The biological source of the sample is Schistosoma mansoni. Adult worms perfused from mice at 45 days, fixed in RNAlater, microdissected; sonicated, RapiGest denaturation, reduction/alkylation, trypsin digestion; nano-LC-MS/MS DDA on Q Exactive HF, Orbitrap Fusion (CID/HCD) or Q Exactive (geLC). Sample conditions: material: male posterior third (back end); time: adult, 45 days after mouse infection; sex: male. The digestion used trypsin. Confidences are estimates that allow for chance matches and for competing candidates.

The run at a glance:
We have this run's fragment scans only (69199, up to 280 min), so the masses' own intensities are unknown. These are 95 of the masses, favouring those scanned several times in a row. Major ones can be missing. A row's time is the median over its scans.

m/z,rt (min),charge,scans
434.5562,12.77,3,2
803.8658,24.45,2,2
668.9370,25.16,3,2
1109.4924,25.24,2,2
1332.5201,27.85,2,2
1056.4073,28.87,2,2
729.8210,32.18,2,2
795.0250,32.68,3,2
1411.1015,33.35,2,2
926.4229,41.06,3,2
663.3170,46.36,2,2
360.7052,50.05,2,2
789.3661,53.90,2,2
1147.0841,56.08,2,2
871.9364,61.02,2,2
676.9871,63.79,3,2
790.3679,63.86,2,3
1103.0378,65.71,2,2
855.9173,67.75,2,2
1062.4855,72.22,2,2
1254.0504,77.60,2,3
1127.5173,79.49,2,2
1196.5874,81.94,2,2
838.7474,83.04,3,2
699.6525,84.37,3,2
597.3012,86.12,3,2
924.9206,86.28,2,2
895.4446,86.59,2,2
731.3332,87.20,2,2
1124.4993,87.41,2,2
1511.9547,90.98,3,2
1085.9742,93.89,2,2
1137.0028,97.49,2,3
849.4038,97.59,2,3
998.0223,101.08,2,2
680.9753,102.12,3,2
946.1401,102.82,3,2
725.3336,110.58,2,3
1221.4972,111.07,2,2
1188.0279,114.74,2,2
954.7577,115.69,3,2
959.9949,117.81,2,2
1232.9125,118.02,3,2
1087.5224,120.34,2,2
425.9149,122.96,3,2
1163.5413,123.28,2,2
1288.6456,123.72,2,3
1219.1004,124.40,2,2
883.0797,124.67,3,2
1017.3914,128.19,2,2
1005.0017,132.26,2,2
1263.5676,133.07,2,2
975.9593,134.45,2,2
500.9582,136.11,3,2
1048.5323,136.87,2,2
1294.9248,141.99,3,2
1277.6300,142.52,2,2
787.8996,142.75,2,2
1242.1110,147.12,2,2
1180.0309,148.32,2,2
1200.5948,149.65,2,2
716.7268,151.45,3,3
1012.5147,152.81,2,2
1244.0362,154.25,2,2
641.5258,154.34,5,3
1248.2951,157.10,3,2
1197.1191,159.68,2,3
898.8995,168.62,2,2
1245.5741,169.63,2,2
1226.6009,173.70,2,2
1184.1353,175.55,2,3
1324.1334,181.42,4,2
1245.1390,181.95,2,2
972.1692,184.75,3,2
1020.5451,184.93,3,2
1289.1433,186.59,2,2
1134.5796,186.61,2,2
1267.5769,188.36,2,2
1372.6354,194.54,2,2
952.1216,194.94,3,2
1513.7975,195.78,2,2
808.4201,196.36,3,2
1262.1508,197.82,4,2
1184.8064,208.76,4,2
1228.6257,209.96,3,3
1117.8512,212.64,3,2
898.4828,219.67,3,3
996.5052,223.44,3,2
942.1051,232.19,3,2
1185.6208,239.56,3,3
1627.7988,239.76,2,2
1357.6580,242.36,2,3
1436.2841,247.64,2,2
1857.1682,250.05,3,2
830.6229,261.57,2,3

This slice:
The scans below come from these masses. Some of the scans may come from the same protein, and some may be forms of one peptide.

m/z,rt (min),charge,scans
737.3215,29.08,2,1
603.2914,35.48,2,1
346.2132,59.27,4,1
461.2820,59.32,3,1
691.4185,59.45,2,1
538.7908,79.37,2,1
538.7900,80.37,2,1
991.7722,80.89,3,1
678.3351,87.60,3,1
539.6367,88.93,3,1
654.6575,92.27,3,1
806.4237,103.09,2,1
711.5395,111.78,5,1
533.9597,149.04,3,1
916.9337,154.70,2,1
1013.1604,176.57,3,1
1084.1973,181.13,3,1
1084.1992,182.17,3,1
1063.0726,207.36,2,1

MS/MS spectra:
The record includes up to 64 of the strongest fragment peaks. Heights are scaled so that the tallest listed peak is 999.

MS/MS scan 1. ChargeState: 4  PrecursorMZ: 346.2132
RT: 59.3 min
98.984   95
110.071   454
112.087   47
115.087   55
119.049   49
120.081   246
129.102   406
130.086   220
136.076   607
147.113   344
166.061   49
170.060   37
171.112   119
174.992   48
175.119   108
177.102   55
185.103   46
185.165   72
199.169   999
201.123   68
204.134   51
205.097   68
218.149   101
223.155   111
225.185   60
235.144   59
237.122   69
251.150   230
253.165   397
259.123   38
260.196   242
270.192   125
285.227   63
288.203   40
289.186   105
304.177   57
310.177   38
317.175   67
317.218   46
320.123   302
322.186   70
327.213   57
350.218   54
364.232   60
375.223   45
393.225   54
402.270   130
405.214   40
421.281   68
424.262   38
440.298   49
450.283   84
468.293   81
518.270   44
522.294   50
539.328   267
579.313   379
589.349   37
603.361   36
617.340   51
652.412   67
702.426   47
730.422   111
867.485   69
Sequence: IRPTYVIHLAAK
Assignment confidence: high, 99%
From: GDP-L-fucose synthase (GMER, C1M169)
Annotated peaks: 147.113: y1, 218.149: y2, 289.186: y3, 402.270: y4, 539.328: y5, 652.412: y6, 270.192: b2, 468.293: b4, 730.422: b6, 129.102: y1-H2O, 130.086: y1-NH3, 201.123: y2-NH3, 253.165: b2-NH3, 350.218: b3-NH3, 175.119: b3-H2O²⁺, 450.283: b4-H2O, 440.298: a4, 702.426: a6, 223.155: int. IH-CO, 251.150: int. IH, 322.186: int. HLA, 364.232: int. IHL, 393.225: int. HLAA, 518.270: int. RPTY, 110.071: H immonium, 112.087: R-NH3 immonium, 136.076: Y immonium

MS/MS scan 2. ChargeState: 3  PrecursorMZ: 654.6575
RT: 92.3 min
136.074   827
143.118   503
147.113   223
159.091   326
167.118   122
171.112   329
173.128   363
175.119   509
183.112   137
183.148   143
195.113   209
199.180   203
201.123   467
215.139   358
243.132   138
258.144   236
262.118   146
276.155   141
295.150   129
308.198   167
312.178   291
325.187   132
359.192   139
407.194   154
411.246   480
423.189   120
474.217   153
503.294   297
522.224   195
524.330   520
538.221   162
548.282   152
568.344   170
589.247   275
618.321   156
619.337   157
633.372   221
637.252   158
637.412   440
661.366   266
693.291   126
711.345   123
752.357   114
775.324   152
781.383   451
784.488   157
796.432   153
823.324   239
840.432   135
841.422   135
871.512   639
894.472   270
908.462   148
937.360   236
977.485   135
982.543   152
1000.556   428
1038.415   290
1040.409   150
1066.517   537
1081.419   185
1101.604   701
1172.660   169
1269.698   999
Sequence: LSSSGM(+15.99)NPATESFLIVHR
Assignment confidence: fairly high, 90%
From: Ndr family, putative (A0A3Q0KBB7)
Annotated peaks: 175.119: y1, 312.178: y2, 411.246: y3, 524.330: y4, 637.412: y5, 784.488: y6, 871.512: y7, 1000.556: y8, 1101.604: y9, 1269.698: y11, 201.123: b2, 693.291: b7, 295.150: y2-NH3, 982.543: y8-H2O, 183.112: b2-H2O, 173.128: a2

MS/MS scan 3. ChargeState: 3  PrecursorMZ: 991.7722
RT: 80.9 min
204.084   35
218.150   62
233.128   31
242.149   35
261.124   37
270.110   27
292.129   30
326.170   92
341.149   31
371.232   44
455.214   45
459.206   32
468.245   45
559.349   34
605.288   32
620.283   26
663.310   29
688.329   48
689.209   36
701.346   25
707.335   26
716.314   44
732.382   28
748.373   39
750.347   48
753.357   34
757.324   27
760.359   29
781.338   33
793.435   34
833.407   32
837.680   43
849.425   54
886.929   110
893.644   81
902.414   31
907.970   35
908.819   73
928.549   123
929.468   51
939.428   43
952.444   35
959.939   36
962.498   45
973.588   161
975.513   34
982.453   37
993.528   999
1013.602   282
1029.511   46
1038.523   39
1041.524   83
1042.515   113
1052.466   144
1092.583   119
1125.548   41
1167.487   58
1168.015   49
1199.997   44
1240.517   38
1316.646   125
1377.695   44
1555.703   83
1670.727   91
Sequence: TTYPIDETM(+15.99)VHNGPPHDSNYGYSYAK
Assignment confidence: low, 60%
Also possible: something else [low, 40%]
From: GDP-L-fucose synthase (GMER, C1M169), if the peptide is right
Annotated peaks: 218.150: y2, 468.245: y4, 688.329: y6, 1052.466: y9, 1167.487: y10

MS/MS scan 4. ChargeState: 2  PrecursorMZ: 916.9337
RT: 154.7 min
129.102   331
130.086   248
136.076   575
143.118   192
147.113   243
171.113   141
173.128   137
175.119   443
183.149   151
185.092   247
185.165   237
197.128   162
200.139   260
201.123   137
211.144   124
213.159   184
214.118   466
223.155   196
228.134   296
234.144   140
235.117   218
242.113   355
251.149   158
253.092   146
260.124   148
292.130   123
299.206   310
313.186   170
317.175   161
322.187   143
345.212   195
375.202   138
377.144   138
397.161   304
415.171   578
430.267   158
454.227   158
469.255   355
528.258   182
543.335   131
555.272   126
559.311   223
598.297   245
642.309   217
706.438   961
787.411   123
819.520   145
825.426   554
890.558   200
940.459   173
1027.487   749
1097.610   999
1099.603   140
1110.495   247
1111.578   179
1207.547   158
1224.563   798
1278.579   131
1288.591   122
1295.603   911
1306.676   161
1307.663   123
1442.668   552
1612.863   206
Sequence: VGGLFANM(+15.99)SDNLEFFR
Assignment confidence: high, 99%
From: GDP-L-fucose synthase (GMER, C1M169)
Annotated peaks: 175.119: y1, 322.187: y2, 469.255: y3, 598.297: y4, 825.426: y6, 940.459: y7, 1027.487: y8, 214.118: b3, 1224.563: y10-CH4SO, 1295.603: y11-CH4SO, 1442.668: y12-CH4SO, 129.102: a2

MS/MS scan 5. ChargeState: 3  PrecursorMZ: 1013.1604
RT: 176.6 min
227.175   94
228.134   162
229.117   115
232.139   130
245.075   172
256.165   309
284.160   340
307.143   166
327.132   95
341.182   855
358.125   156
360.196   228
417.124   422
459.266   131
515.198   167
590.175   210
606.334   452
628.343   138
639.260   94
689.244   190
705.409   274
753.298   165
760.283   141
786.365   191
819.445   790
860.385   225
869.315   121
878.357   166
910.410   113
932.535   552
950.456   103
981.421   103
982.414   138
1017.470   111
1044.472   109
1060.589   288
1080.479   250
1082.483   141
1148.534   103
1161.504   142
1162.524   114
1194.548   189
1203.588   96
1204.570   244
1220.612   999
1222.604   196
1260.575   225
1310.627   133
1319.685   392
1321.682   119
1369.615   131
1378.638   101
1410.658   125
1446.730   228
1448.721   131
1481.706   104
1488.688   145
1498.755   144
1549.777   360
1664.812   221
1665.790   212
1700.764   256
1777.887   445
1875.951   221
Sequence: (+42.01)-AGIGMANETHHVIDTEVC(+57.02)QLNVFVQGR
Assignment confidence: high, 99%
From: Ndr family, putative (A0A3Q0KBB7)
Annotated peaks: 232.139: y2, 360.196: y3, 459.266: y4, 606.334: y5, 705.409: y6, 819.445: y7, 932.535: y8, 1060.589: y9, 1220.612: y10, 1319.685: y11, 1448.721: y12, 1549.777: y13, 1664.812: y14, 1777.887: y15, 284.160: b3, 341.182: b4, 1161.504: b11, 1260.575: b12, 1488.688: b14, 1203.588: y10-NH3, 786.365: b15-H2O²⁺, 1700.764: b16-H2O, 1044.472: b19-H2O²⁺, 256.165: a3, 228.134: int. LN, 229.117: int. ID

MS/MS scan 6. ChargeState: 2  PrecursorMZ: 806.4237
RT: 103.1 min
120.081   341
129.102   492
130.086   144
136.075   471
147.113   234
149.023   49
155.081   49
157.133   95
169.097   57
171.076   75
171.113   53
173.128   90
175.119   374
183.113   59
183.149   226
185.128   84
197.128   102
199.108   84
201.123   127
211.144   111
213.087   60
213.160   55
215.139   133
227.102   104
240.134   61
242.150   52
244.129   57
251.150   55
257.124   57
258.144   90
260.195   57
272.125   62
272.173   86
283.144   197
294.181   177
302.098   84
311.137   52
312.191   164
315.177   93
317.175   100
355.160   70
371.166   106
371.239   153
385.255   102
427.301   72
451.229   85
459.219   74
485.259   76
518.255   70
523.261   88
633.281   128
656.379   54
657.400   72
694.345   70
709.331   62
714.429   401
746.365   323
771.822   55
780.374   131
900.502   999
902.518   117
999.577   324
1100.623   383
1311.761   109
Sequence: N(+0.98)GEPLTVWGSGKPLR
Assignment confidence: fairly high, 95%
From: GDP-L-fucose synthase (GMER, C1M169)
Annotated peaks: 175.119: y1, 385.255: y3, 657.400: y6, 714.429: y7, 900.502: y8, 999.577: y9, 1100.623: y10, 302.098: b3, 694.345: b7-H2O, 294.181: int. PLT-H2O, 312.191: int. PLT

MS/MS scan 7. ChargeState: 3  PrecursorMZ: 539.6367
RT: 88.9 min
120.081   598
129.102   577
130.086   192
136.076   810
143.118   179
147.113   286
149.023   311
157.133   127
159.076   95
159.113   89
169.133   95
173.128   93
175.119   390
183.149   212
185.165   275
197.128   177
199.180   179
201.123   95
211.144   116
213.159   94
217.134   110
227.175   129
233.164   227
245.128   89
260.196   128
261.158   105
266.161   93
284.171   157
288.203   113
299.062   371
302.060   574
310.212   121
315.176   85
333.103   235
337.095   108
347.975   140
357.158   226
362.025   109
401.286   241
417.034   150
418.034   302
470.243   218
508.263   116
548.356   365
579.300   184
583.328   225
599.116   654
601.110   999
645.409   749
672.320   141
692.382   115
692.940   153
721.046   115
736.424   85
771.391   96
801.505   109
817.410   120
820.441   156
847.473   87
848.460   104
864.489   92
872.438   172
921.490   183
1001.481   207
Sequence: C(+57.02)PVLLITGALASHHK
Assignment confidence: fairly high, 90%
From: Ndr family, putative (A0A3Q0KBB7)
Annotated peaks: 147.113: y1, 284.171: y2, 508.263: y4, 579.300: y5, 692.382: y6, 820.441: y8, 921.490: y9, 357.158: b3, 470.243: b4, 583.328: b5, 129.102: y1-H2O, 130.086: y1-NH3, 266.161: y2-H2O

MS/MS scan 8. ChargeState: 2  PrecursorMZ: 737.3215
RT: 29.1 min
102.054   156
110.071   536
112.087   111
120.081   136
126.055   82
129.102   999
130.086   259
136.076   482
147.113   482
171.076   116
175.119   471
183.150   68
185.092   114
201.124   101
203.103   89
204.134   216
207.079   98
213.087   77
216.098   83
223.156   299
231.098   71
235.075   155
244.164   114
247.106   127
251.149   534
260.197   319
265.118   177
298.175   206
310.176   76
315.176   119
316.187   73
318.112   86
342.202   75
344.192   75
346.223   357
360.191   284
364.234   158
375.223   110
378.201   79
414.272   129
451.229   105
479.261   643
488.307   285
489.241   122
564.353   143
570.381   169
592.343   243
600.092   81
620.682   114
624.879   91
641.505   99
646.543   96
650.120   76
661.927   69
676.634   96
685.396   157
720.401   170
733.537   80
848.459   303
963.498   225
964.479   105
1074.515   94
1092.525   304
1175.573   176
Sequence: M(+15.99)SM(+15.99)EDYDRPLGK
Assignment confidence: high, 99%
From: Ndr family, putative (A0A3Q0KBB7)
Annotated peaks: 147.113: y1, 204.134: y2, 414.272: y4, 570.381: y5, 685.396: y6, 848.459: y7, 963.498: y8, 1092.525: y9, 235.075: b2, 129.102: y1-H2O, 130.086: y1-NH3, 1074.515: y9-H2O, 1175.573: y10-CH4SO, 171.076: b2-CH4SO, 318.112: b3-CH4SO, 207.079: a2, 102.054: E immonium, 112.087: R-NH3 immonium, 136.076: Y immonium

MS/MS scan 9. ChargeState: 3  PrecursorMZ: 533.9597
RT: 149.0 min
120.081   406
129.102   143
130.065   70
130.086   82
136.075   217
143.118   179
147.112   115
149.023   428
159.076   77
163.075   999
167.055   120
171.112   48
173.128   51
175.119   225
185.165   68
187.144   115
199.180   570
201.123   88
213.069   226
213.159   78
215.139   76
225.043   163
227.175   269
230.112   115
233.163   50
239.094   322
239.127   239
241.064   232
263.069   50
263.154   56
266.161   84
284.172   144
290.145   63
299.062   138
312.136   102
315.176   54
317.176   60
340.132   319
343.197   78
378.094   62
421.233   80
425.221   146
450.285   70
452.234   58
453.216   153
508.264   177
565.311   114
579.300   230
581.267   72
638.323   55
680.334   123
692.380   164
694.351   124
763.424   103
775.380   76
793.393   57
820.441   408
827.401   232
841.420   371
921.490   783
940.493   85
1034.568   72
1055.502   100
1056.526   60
Compared with scan 7, this peptide measures about 17.03 Da lighter. Recurring here: scan 7's y1, y2, y4, y5, y6, y8 and y9. Moved by the same mass: that scan's b3 to 340.132, b4 to 453.216.
Sequence: C(+39.99)PVLLITGALASHHK
Assignment confidence: medium, 75%
Also possible: something else [very low, 25%]
From: Ndr family, putative (A0A3Q0KBB7), if the peptide is right
Annotated peaks: 147.112: y1, 284.172: y2, 421.233: y3, 508.264: y4, 579.300: y5, 692.380: y6, 763.424: y7, 820.441: y8, 921.490: y9, 1034.568: y10, 241.064: b2, 340.132: b3, 453.216: b4, 129.102: y1-H2O, 130.086: y1-NH3, 266.161: y2-H2O, 213.069: a2, 312.136: a3, 425.221: a4, 230.112: int. TGA, 343.197: int. ITGA

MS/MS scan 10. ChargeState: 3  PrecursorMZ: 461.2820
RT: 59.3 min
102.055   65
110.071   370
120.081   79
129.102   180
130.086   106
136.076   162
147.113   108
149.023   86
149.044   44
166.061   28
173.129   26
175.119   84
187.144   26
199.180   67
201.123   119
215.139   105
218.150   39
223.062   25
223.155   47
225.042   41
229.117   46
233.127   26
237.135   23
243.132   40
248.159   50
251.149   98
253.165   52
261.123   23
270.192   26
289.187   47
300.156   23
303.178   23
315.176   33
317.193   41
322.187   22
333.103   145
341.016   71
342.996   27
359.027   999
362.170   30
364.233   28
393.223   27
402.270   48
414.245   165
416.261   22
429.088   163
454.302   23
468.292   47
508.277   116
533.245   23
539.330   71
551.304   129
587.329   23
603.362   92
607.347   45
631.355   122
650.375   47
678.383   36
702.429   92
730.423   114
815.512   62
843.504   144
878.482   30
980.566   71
Same neutral mass as scan 1, in a different charge state and at about the same time. Shared peaks include that scan's b2, b4, b6, y1, y2, y3, y4 and y5.
Sequence: IRPTYVIHLAAK
Assignment confidence: high, 99%
From: GDP-L-fucose synthase (GMER, C1M169)
Annotated peaks: 147.113: y1, 218.150: y2, 289.187: y3, 402.270: y4, 539.330: y5, 270.192: b2, 468.292: b4, 631.355: b5, 730.423: b6, 843.504: b7, 980.566: b8, 129.102: y1-H2O, 130.086: y1-NH3, 201.123: y2-NH3, 253.165: b2-NH3, 175.119: b3-H2O²⁺, 603.362: a5, 702.429: a6, 815.512: a7, 322.187: int. HLA, 362.170: int. PTY, 364.233: int. IHL, 393.223: int. HLAA, 110.071: H immonium, 136.076: Y immonium

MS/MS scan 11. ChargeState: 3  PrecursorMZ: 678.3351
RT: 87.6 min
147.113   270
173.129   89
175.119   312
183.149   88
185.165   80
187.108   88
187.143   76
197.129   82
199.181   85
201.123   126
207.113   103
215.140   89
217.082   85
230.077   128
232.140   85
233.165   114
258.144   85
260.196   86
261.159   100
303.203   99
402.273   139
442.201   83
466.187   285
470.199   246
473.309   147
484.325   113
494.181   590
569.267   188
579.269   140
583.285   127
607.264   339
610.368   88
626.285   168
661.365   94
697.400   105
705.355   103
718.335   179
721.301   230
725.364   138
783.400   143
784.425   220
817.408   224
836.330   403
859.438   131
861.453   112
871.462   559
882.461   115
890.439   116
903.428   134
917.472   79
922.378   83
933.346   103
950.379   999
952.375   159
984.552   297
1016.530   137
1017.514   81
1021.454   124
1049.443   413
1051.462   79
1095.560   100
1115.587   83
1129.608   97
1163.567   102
Sequence: (-17.03)-QNMHINDNVLSSSHAVGVK
Assignment confidence: high, 99%
From: GDP-L-fucose synthase (GMER, C1M169)
Annotated peaks: 147.113: y1, 303.203: y3, 402.273: y4, 473.309: y5, 610.368: y6, 697.400: y7, 784.425: y8, 871.462: y9, 984.552: y10, 494.181: b4, 607.264: b5, 721.301: b6, 836.330: b7, 950.379: b8, 1049.443: b9, 705.355: y14-NH3²⁺, 933.346: b8-NH3, 466.187: a4, 579.269: a5, 922.378: a8, 1021.454: a9, 173.129: int. LS-CO, 201.123: int. LS, 230.077: int. ND

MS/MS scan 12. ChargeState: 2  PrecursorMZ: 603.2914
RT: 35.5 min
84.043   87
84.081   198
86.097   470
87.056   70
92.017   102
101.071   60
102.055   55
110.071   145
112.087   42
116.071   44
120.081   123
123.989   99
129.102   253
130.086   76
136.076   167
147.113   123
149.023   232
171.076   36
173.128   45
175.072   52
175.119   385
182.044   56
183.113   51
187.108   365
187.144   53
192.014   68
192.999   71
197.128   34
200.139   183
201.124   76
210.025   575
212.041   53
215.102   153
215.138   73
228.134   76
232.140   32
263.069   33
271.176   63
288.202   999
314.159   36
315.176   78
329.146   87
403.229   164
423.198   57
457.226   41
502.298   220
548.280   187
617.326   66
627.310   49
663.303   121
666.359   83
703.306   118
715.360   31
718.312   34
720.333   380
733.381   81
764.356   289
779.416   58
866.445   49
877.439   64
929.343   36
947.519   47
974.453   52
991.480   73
Sequence: DVNLTDSNATR
Assignment confidence: high, 99%
From: GDP-L-fucose synthase (GMER, C1M169)
Annotated peaks: 175.119: y1, 548.280: y5, 663.303: y6, 764.356: y7, 877.439: y8, 991.480: y9, 215.102: b2, 329.146: b3, 974.453: y9-NH3, 187.108: a2, 86.097: L/I immonium, 87.056: N immonium, 112.087: R-NH3 immonium

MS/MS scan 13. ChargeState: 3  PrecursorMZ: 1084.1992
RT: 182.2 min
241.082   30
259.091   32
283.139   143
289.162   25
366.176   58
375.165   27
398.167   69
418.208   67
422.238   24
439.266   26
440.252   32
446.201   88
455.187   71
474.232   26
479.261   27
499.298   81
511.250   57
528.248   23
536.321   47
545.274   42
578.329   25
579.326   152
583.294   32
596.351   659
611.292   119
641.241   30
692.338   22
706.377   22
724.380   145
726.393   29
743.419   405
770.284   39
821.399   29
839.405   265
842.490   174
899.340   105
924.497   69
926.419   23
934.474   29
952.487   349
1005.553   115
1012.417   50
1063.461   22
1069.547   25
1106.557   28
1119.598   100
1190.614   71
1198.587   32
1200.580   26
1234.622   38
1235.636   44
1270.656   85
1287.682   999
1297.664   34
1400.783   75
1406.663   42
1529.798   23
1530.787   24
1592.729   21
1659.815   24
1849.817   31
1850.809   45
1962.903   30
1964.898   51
Sequence: STWVHIDLPGQGDGEEELPANYVFPPINR
Assignment confidence: high, 99%
From: Ndr family, putative (A0A3Q0KBB7)
Annotated peaks: 289.162: y2, 499.298: y4, 596.351: y5, 743.419: y6, 842.490: y7, 1005.553: y8, 1119.598: y9, 1190.614: y10, 1287.682: y11, 1400.783: y12, 1529.798: y13, 375.165: b3, 474.232: b4, 611.292: b5, 724.380: b6, 839.405: b7, 952.487: b8, 1106.557: b10, 1234.622: b11, 1406.663: b13, 1592.729: b15, 1850.809: b17, 579.326: y5-NH3, 726.393: y6-NH3, 1270.656: y11-NH3, 706.377: b6-H2O, 821.399: b7-H2O, 934.474: b8-H2O, 583.294: a5, 924.497: a8, 241.082: int. EE-H2O, 259.091: int. EE, 283.139: int. PGQ, 366.176: int. HID, 422.238: int. PPIN, 446.201: int. PANY, 455.187: int. PGQGD, 479.261: int. HIDL, 545.274: int. PANYV, 692.338: int. PANYVF, 1235.636: b11+i

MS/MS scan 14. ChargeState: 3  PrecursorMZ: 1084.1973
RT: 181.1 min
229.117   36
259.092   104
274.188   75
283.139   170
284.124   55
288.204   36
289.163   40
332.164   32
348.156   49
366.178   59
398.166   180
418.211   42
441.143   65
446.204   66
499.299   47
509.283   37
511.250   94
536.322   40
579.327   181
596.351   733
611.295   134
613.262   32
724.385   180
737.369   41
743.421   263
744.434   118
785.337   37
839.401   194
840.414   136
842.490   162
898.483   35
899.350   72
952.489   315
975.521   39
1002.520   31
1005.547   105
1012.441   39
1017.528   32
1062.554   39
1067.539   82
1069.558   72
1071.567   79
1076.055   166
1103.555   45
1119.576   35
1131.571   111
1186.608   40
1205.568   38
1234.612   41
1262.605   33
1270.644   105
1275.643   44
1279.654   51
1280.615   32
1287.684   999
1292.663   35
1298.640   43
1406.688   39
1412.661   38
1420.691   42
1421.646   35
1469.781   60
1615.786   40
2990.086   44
The same precursor as scan 13. Recurring here: scan 13's b11, y2, y4, y5, y6, y7, y8 and y11.
Sequence: STWVHIDLPGQGDGEEELPANYVFPPINR
Assignment confidence: high, 99%
From: Ndr family, putative (A0A3Q0KBB7)
Annotated peaks: 289.163: y2, 499.299: y4, 596.351: y5, 743.421: y6, 842.490: y7, 1005.547: y8, 1287.684: y11, 611.295: b5, 724.385: b6, 839.401: b7, 952.489: b8, 1234.612: b11, 579.327: y5-NH3, 229.117: int. ID, 259.092: int. EE, 283.139: int. PGQ, 366.178: int. HID, 446.204: int. PANY

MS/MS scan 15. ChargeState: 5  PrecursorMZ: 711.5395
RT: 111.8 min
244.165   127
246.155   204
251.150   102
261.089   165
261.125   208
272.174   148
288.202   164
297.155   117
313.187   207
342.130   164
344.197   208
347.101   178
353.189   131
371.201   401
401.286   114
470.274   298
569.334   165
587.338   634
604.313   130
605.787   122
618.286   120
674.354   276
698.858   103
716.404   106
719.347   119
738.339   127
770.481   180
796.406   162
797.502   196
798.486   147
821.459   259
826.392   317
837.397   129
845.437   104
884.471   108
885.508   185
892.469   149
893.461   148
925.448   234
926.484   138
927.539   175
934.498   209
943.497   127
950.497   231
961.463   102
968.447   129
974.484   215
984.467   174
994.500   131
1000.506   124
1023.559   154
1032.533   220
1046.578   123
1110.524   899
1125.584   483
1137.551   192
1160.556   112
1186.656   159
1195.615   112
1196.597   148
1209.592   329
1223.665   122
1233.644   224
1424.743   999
Sequence: IM(+15.99)PSKPVFLTC(+57.02)HDLGC(+57.02)NHYQYEEFVVHSK picked at isotope +2
Assignment confidence: medium, 80%
Also possible: something else [very low, 20%]
From: Ndr family, putative (A0A3Q0KBB7), if the peptide is right
Annotated peaks: 371.201: y3, 470.274: y4, 569.334: y5, 716.404: y6, 845.437: y7, 974.484: y8, 1137.551: y9, 261.125: b2, 353.189: y3-H2O

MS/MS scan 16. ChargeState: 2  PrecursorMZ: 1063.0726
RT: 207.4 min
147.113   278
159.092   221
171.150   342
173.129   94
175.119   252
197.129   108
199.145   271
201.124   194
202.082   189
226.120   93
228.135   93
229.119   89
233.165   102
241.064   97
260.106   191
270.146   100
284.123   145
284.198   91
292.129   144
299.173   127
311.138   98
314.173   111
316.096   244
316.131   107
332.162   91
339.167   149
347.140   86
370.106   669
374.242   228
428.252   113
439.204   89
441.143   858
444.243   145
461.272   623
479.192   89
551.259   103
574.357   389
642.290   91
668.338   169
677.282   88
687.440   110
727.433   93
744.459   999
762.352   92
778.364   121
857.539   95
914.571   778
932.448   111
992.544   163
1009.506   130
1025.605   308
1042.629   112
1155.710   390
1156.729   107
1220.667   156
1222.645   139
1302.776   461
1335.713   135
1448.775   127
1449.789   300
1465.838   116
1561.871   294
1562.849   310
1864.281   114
Sequence: VVDSMQYFLQGIGLLSNLK
Assignment confidence: high, 99%
From: Ndr family, putative (A0A3Q0KBB7)
Annotated peaks: 147.113: y1, 374.242: y3, 461.272: y4, 574.357: y5, 687.440: y6, 744.459: y7, 857.539: y8, 914.571: y9, 1042.629: y10, 1155.710: y11, 1302.776: y12, 1465.838: y13, 199.145: b2, 314.173: b3, 444.243: y4-NH3, 727.433: y7-NH3, 1025.605: y10-NH3, 642.290: b6-H2O, 171.150: a2, 173.129: int. LS-CO, 201.124: int. LS, 202.082: int. SN, 228.135: int. NL, 260.106: int. MQ, 284.198: int. IGL, 292.129: int. QY, 299.173: int. LQG, 311.138: int. YF, 347.140: int. SMQ, 428.252: int. LLSN

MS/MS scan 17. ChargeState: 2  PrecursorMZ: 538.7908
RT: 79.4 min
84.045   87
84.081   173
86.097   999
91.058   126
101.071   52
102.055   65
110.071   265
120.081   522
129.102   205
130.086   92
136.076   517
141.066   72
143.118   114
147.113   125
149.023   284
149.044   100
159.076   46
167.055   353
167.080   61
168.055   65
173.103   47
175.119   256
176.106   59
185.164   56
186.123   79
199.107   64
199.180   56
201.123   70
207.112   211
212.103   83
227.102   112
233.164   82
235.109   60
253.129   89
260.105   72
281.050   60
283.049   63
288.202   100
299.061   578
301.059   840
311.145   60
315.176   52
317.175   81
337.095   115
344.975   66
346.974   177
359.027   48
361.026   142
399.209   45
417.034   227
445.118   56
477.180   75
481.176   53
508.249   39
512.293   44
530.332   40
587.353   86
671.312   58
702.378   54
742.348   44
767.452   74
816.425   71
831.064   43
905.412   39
Sequence: FINEDGILR
Assignment confidence: high, 98%
From: Ig-like domain-containing protein (A0A3Q0KD67)
Annotated peaks: 175.119: y1, 288.202: y2, 702.378: y6, 816.425: y7, 233.164: a2, 84.045: E-H2O immonium, 86.097: L/I immonium, 102.055: E immonium, 120.081: F immonium

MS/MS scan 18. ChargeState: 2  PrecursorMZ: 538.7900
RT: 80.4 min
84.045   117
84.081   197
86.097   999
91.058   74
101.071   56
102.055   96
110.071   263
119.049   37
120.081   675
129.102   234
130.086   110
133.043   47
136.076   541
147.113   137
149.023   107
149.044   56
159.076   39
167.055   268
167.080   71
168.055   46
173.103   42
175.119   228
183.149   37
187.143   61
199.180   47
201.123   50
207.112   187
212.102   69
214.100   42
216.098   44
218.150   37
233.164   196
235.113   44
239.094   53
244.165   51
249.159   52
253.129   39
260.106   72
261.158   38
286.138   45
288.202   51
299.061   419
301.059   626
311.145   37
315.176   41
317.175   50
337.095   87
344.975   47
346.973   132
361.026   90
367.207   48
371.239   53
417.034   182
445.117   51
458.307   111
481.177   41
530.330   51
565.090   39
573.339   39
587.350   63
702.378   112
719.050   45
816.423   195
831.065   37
The same precursor as scan 17. Shared peaks include scan 17's y1, y2, y6 and y7.
Sequence: FINEDGILR
Assignment confidence: high, 99%
From: Ig-like domain-containing protein (A0A3Q0KD67)
Annotated peaks: 175.119: y1, 288.202: y2, 458.307: y4, 573.339: y5, 702.378: y6, 816.423: y7, 261.158: b2, 233.164: a2, 286.138: int. DGI, 84.045: E-H2O immonium, 86.097: L/I immonium, 102.055: E immonium, 120.081: F immonium

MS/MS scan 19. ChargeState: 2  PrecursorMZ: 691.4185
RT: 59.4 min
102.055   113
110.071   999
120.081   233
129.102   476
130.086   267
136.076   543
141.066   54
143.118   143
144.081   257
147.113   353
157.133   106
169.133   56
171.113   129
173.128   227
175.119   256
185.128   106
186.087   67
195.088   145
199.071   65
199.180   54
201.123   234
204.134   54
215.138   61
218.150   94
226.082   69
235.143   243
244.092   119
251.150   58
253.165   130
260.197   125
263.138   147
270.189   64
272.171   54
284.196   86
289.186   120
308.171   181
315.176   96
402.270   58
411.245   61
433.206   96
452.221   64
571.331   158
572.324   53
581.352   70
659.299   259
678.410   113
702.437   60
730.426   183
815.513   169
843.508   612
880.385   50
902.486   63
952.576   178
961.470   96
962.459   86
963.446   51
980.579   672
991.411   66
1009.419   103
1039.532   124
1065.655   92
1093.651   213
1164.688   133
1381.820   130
The same neutral mass as scan 1, in a different charge state and at about the same time. The peaks in common include scan 1's b2, b6, y1, y2, y3 and y4.
Sequence: IRPTYVIHLAAK
Assignment confidence: high, 99%
From: GDP-L-fucose synthase (GMER, C1M169)
Annotated peaks: 147.113: y1, 218.150: y2, 289.186: y3, 402.270: y4, 270.189: b2, 730.426: b6, 843.508: b7, 1093.651: b9, 1164.688: b10, 129.102: y1-H2O, 130.086: y1-NH3, 201.123: y2-NH3, 253.165: b2-NH3, 815.513: a7, 1065.655: a9, 157.133: int. LA-CO, 185.128: int. LA, 235.143: int. YV-CO, 251.150: int. IH, 263.138: int. YV, 110.071: H immonium, 136.076: Y immonium

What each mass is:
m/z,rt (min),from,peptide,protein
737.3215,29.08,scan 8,M(+15.99)SM(+15.99)EDYDRPLGK,"Ndr family, putative (A0A3Q0KBB7)"
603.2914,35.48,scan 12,DVNLTDSNATR,GMER
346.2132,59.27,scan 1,IRPTYVIHLAAK,GMER
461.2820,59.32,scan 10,IRPTYVIHLAAK,GMER
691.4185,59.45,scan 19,IRPTYVIHLAAK,GMER
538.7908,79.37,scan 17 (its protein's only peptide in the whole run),FINEDGILR,Ig-like domain-containing protein (A0A3Q0KD67) (rests on one peptide)
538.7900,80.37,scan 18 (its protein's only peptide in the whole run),FINEDGILR,Ig-like domain-containing protein (A0A3Q0KD67) (rests on one peptide)
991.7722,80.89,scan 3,TTYPIDETM(+15.99)VHNGPPHDSNYGYSYAK (uncertain),"GMER, if the peptide is right"
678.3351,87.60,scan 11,(-17.03)-QNMHINDNVLSSSHAVGVK,GMER
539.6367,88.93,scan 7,C(+57.02)PVLLITGALASHHK,"Ndr family, putative (A0A3Q0KBB7)"
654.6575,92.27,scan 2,LSSSGM(+15.99)NPATESFLIVHR,"Ndr family, putative (A0A3Q0KBB7)"
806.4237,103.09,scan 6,N(+0.98)GEPLTVWGSGKPLR,GMER
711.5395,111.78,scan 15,IM(+15.99)PSKPVFLTC(+57.02)HDLGC(+57.02)NHYQYEEFVVHSK picked at isotope +2 (uncertain),"Ndr family, putative (A0A3Q0KBB7), if the peptide is right"
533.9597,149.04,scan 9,C(+39.99)PVLLITGALASHHK (uncertain),"Ndr family, putative (A0A3Q0KBB7), if the peptide is right"
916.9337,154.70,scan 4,VGGLFANM(+15.99)SDNLEFFR,GMER
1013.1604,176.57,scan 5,(+42.01)-AGIGMANETHHVIDTEVC(+57.02)QLNVFVQGR,"Ndr family, putative (A0A3Q0KBB7)"
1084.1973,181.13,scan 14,STWVHIDLPGQGDGEEELPANYVFPPINR,"Ndr family, putative (A0A3Q0KBB7)"
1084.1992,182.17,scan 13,STWVHIDLPGQGDGEEELPANYVFPPINR,"Ndr family, putative (A0A3Q0KBB7)"
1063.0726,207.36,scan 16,VVDSMQYFLQGIGLLSNLK,"Ndr family, putative (A0A3Q0KBB7)"

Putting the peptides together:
- Scans 1, 4, 6, 10, 11, 12 and 19: 5 peptides of GDP-L-fucose synthase (GMER, C1M169). These scans cover residues 43-53, 59-105 and 199-213 of its 318 residues. Scan 3 may belong here too.
- Scans 2, 5, 7, 8, 13, 14 and 16: 6 peptides of Ndr family, putative (A0A3Q0KBB7). These scans cover residues 2-28, 65-93, 161-178, 233-247, 289-307 and 319-330 of its 347 residues. Scans 9 and 15 may belong here too.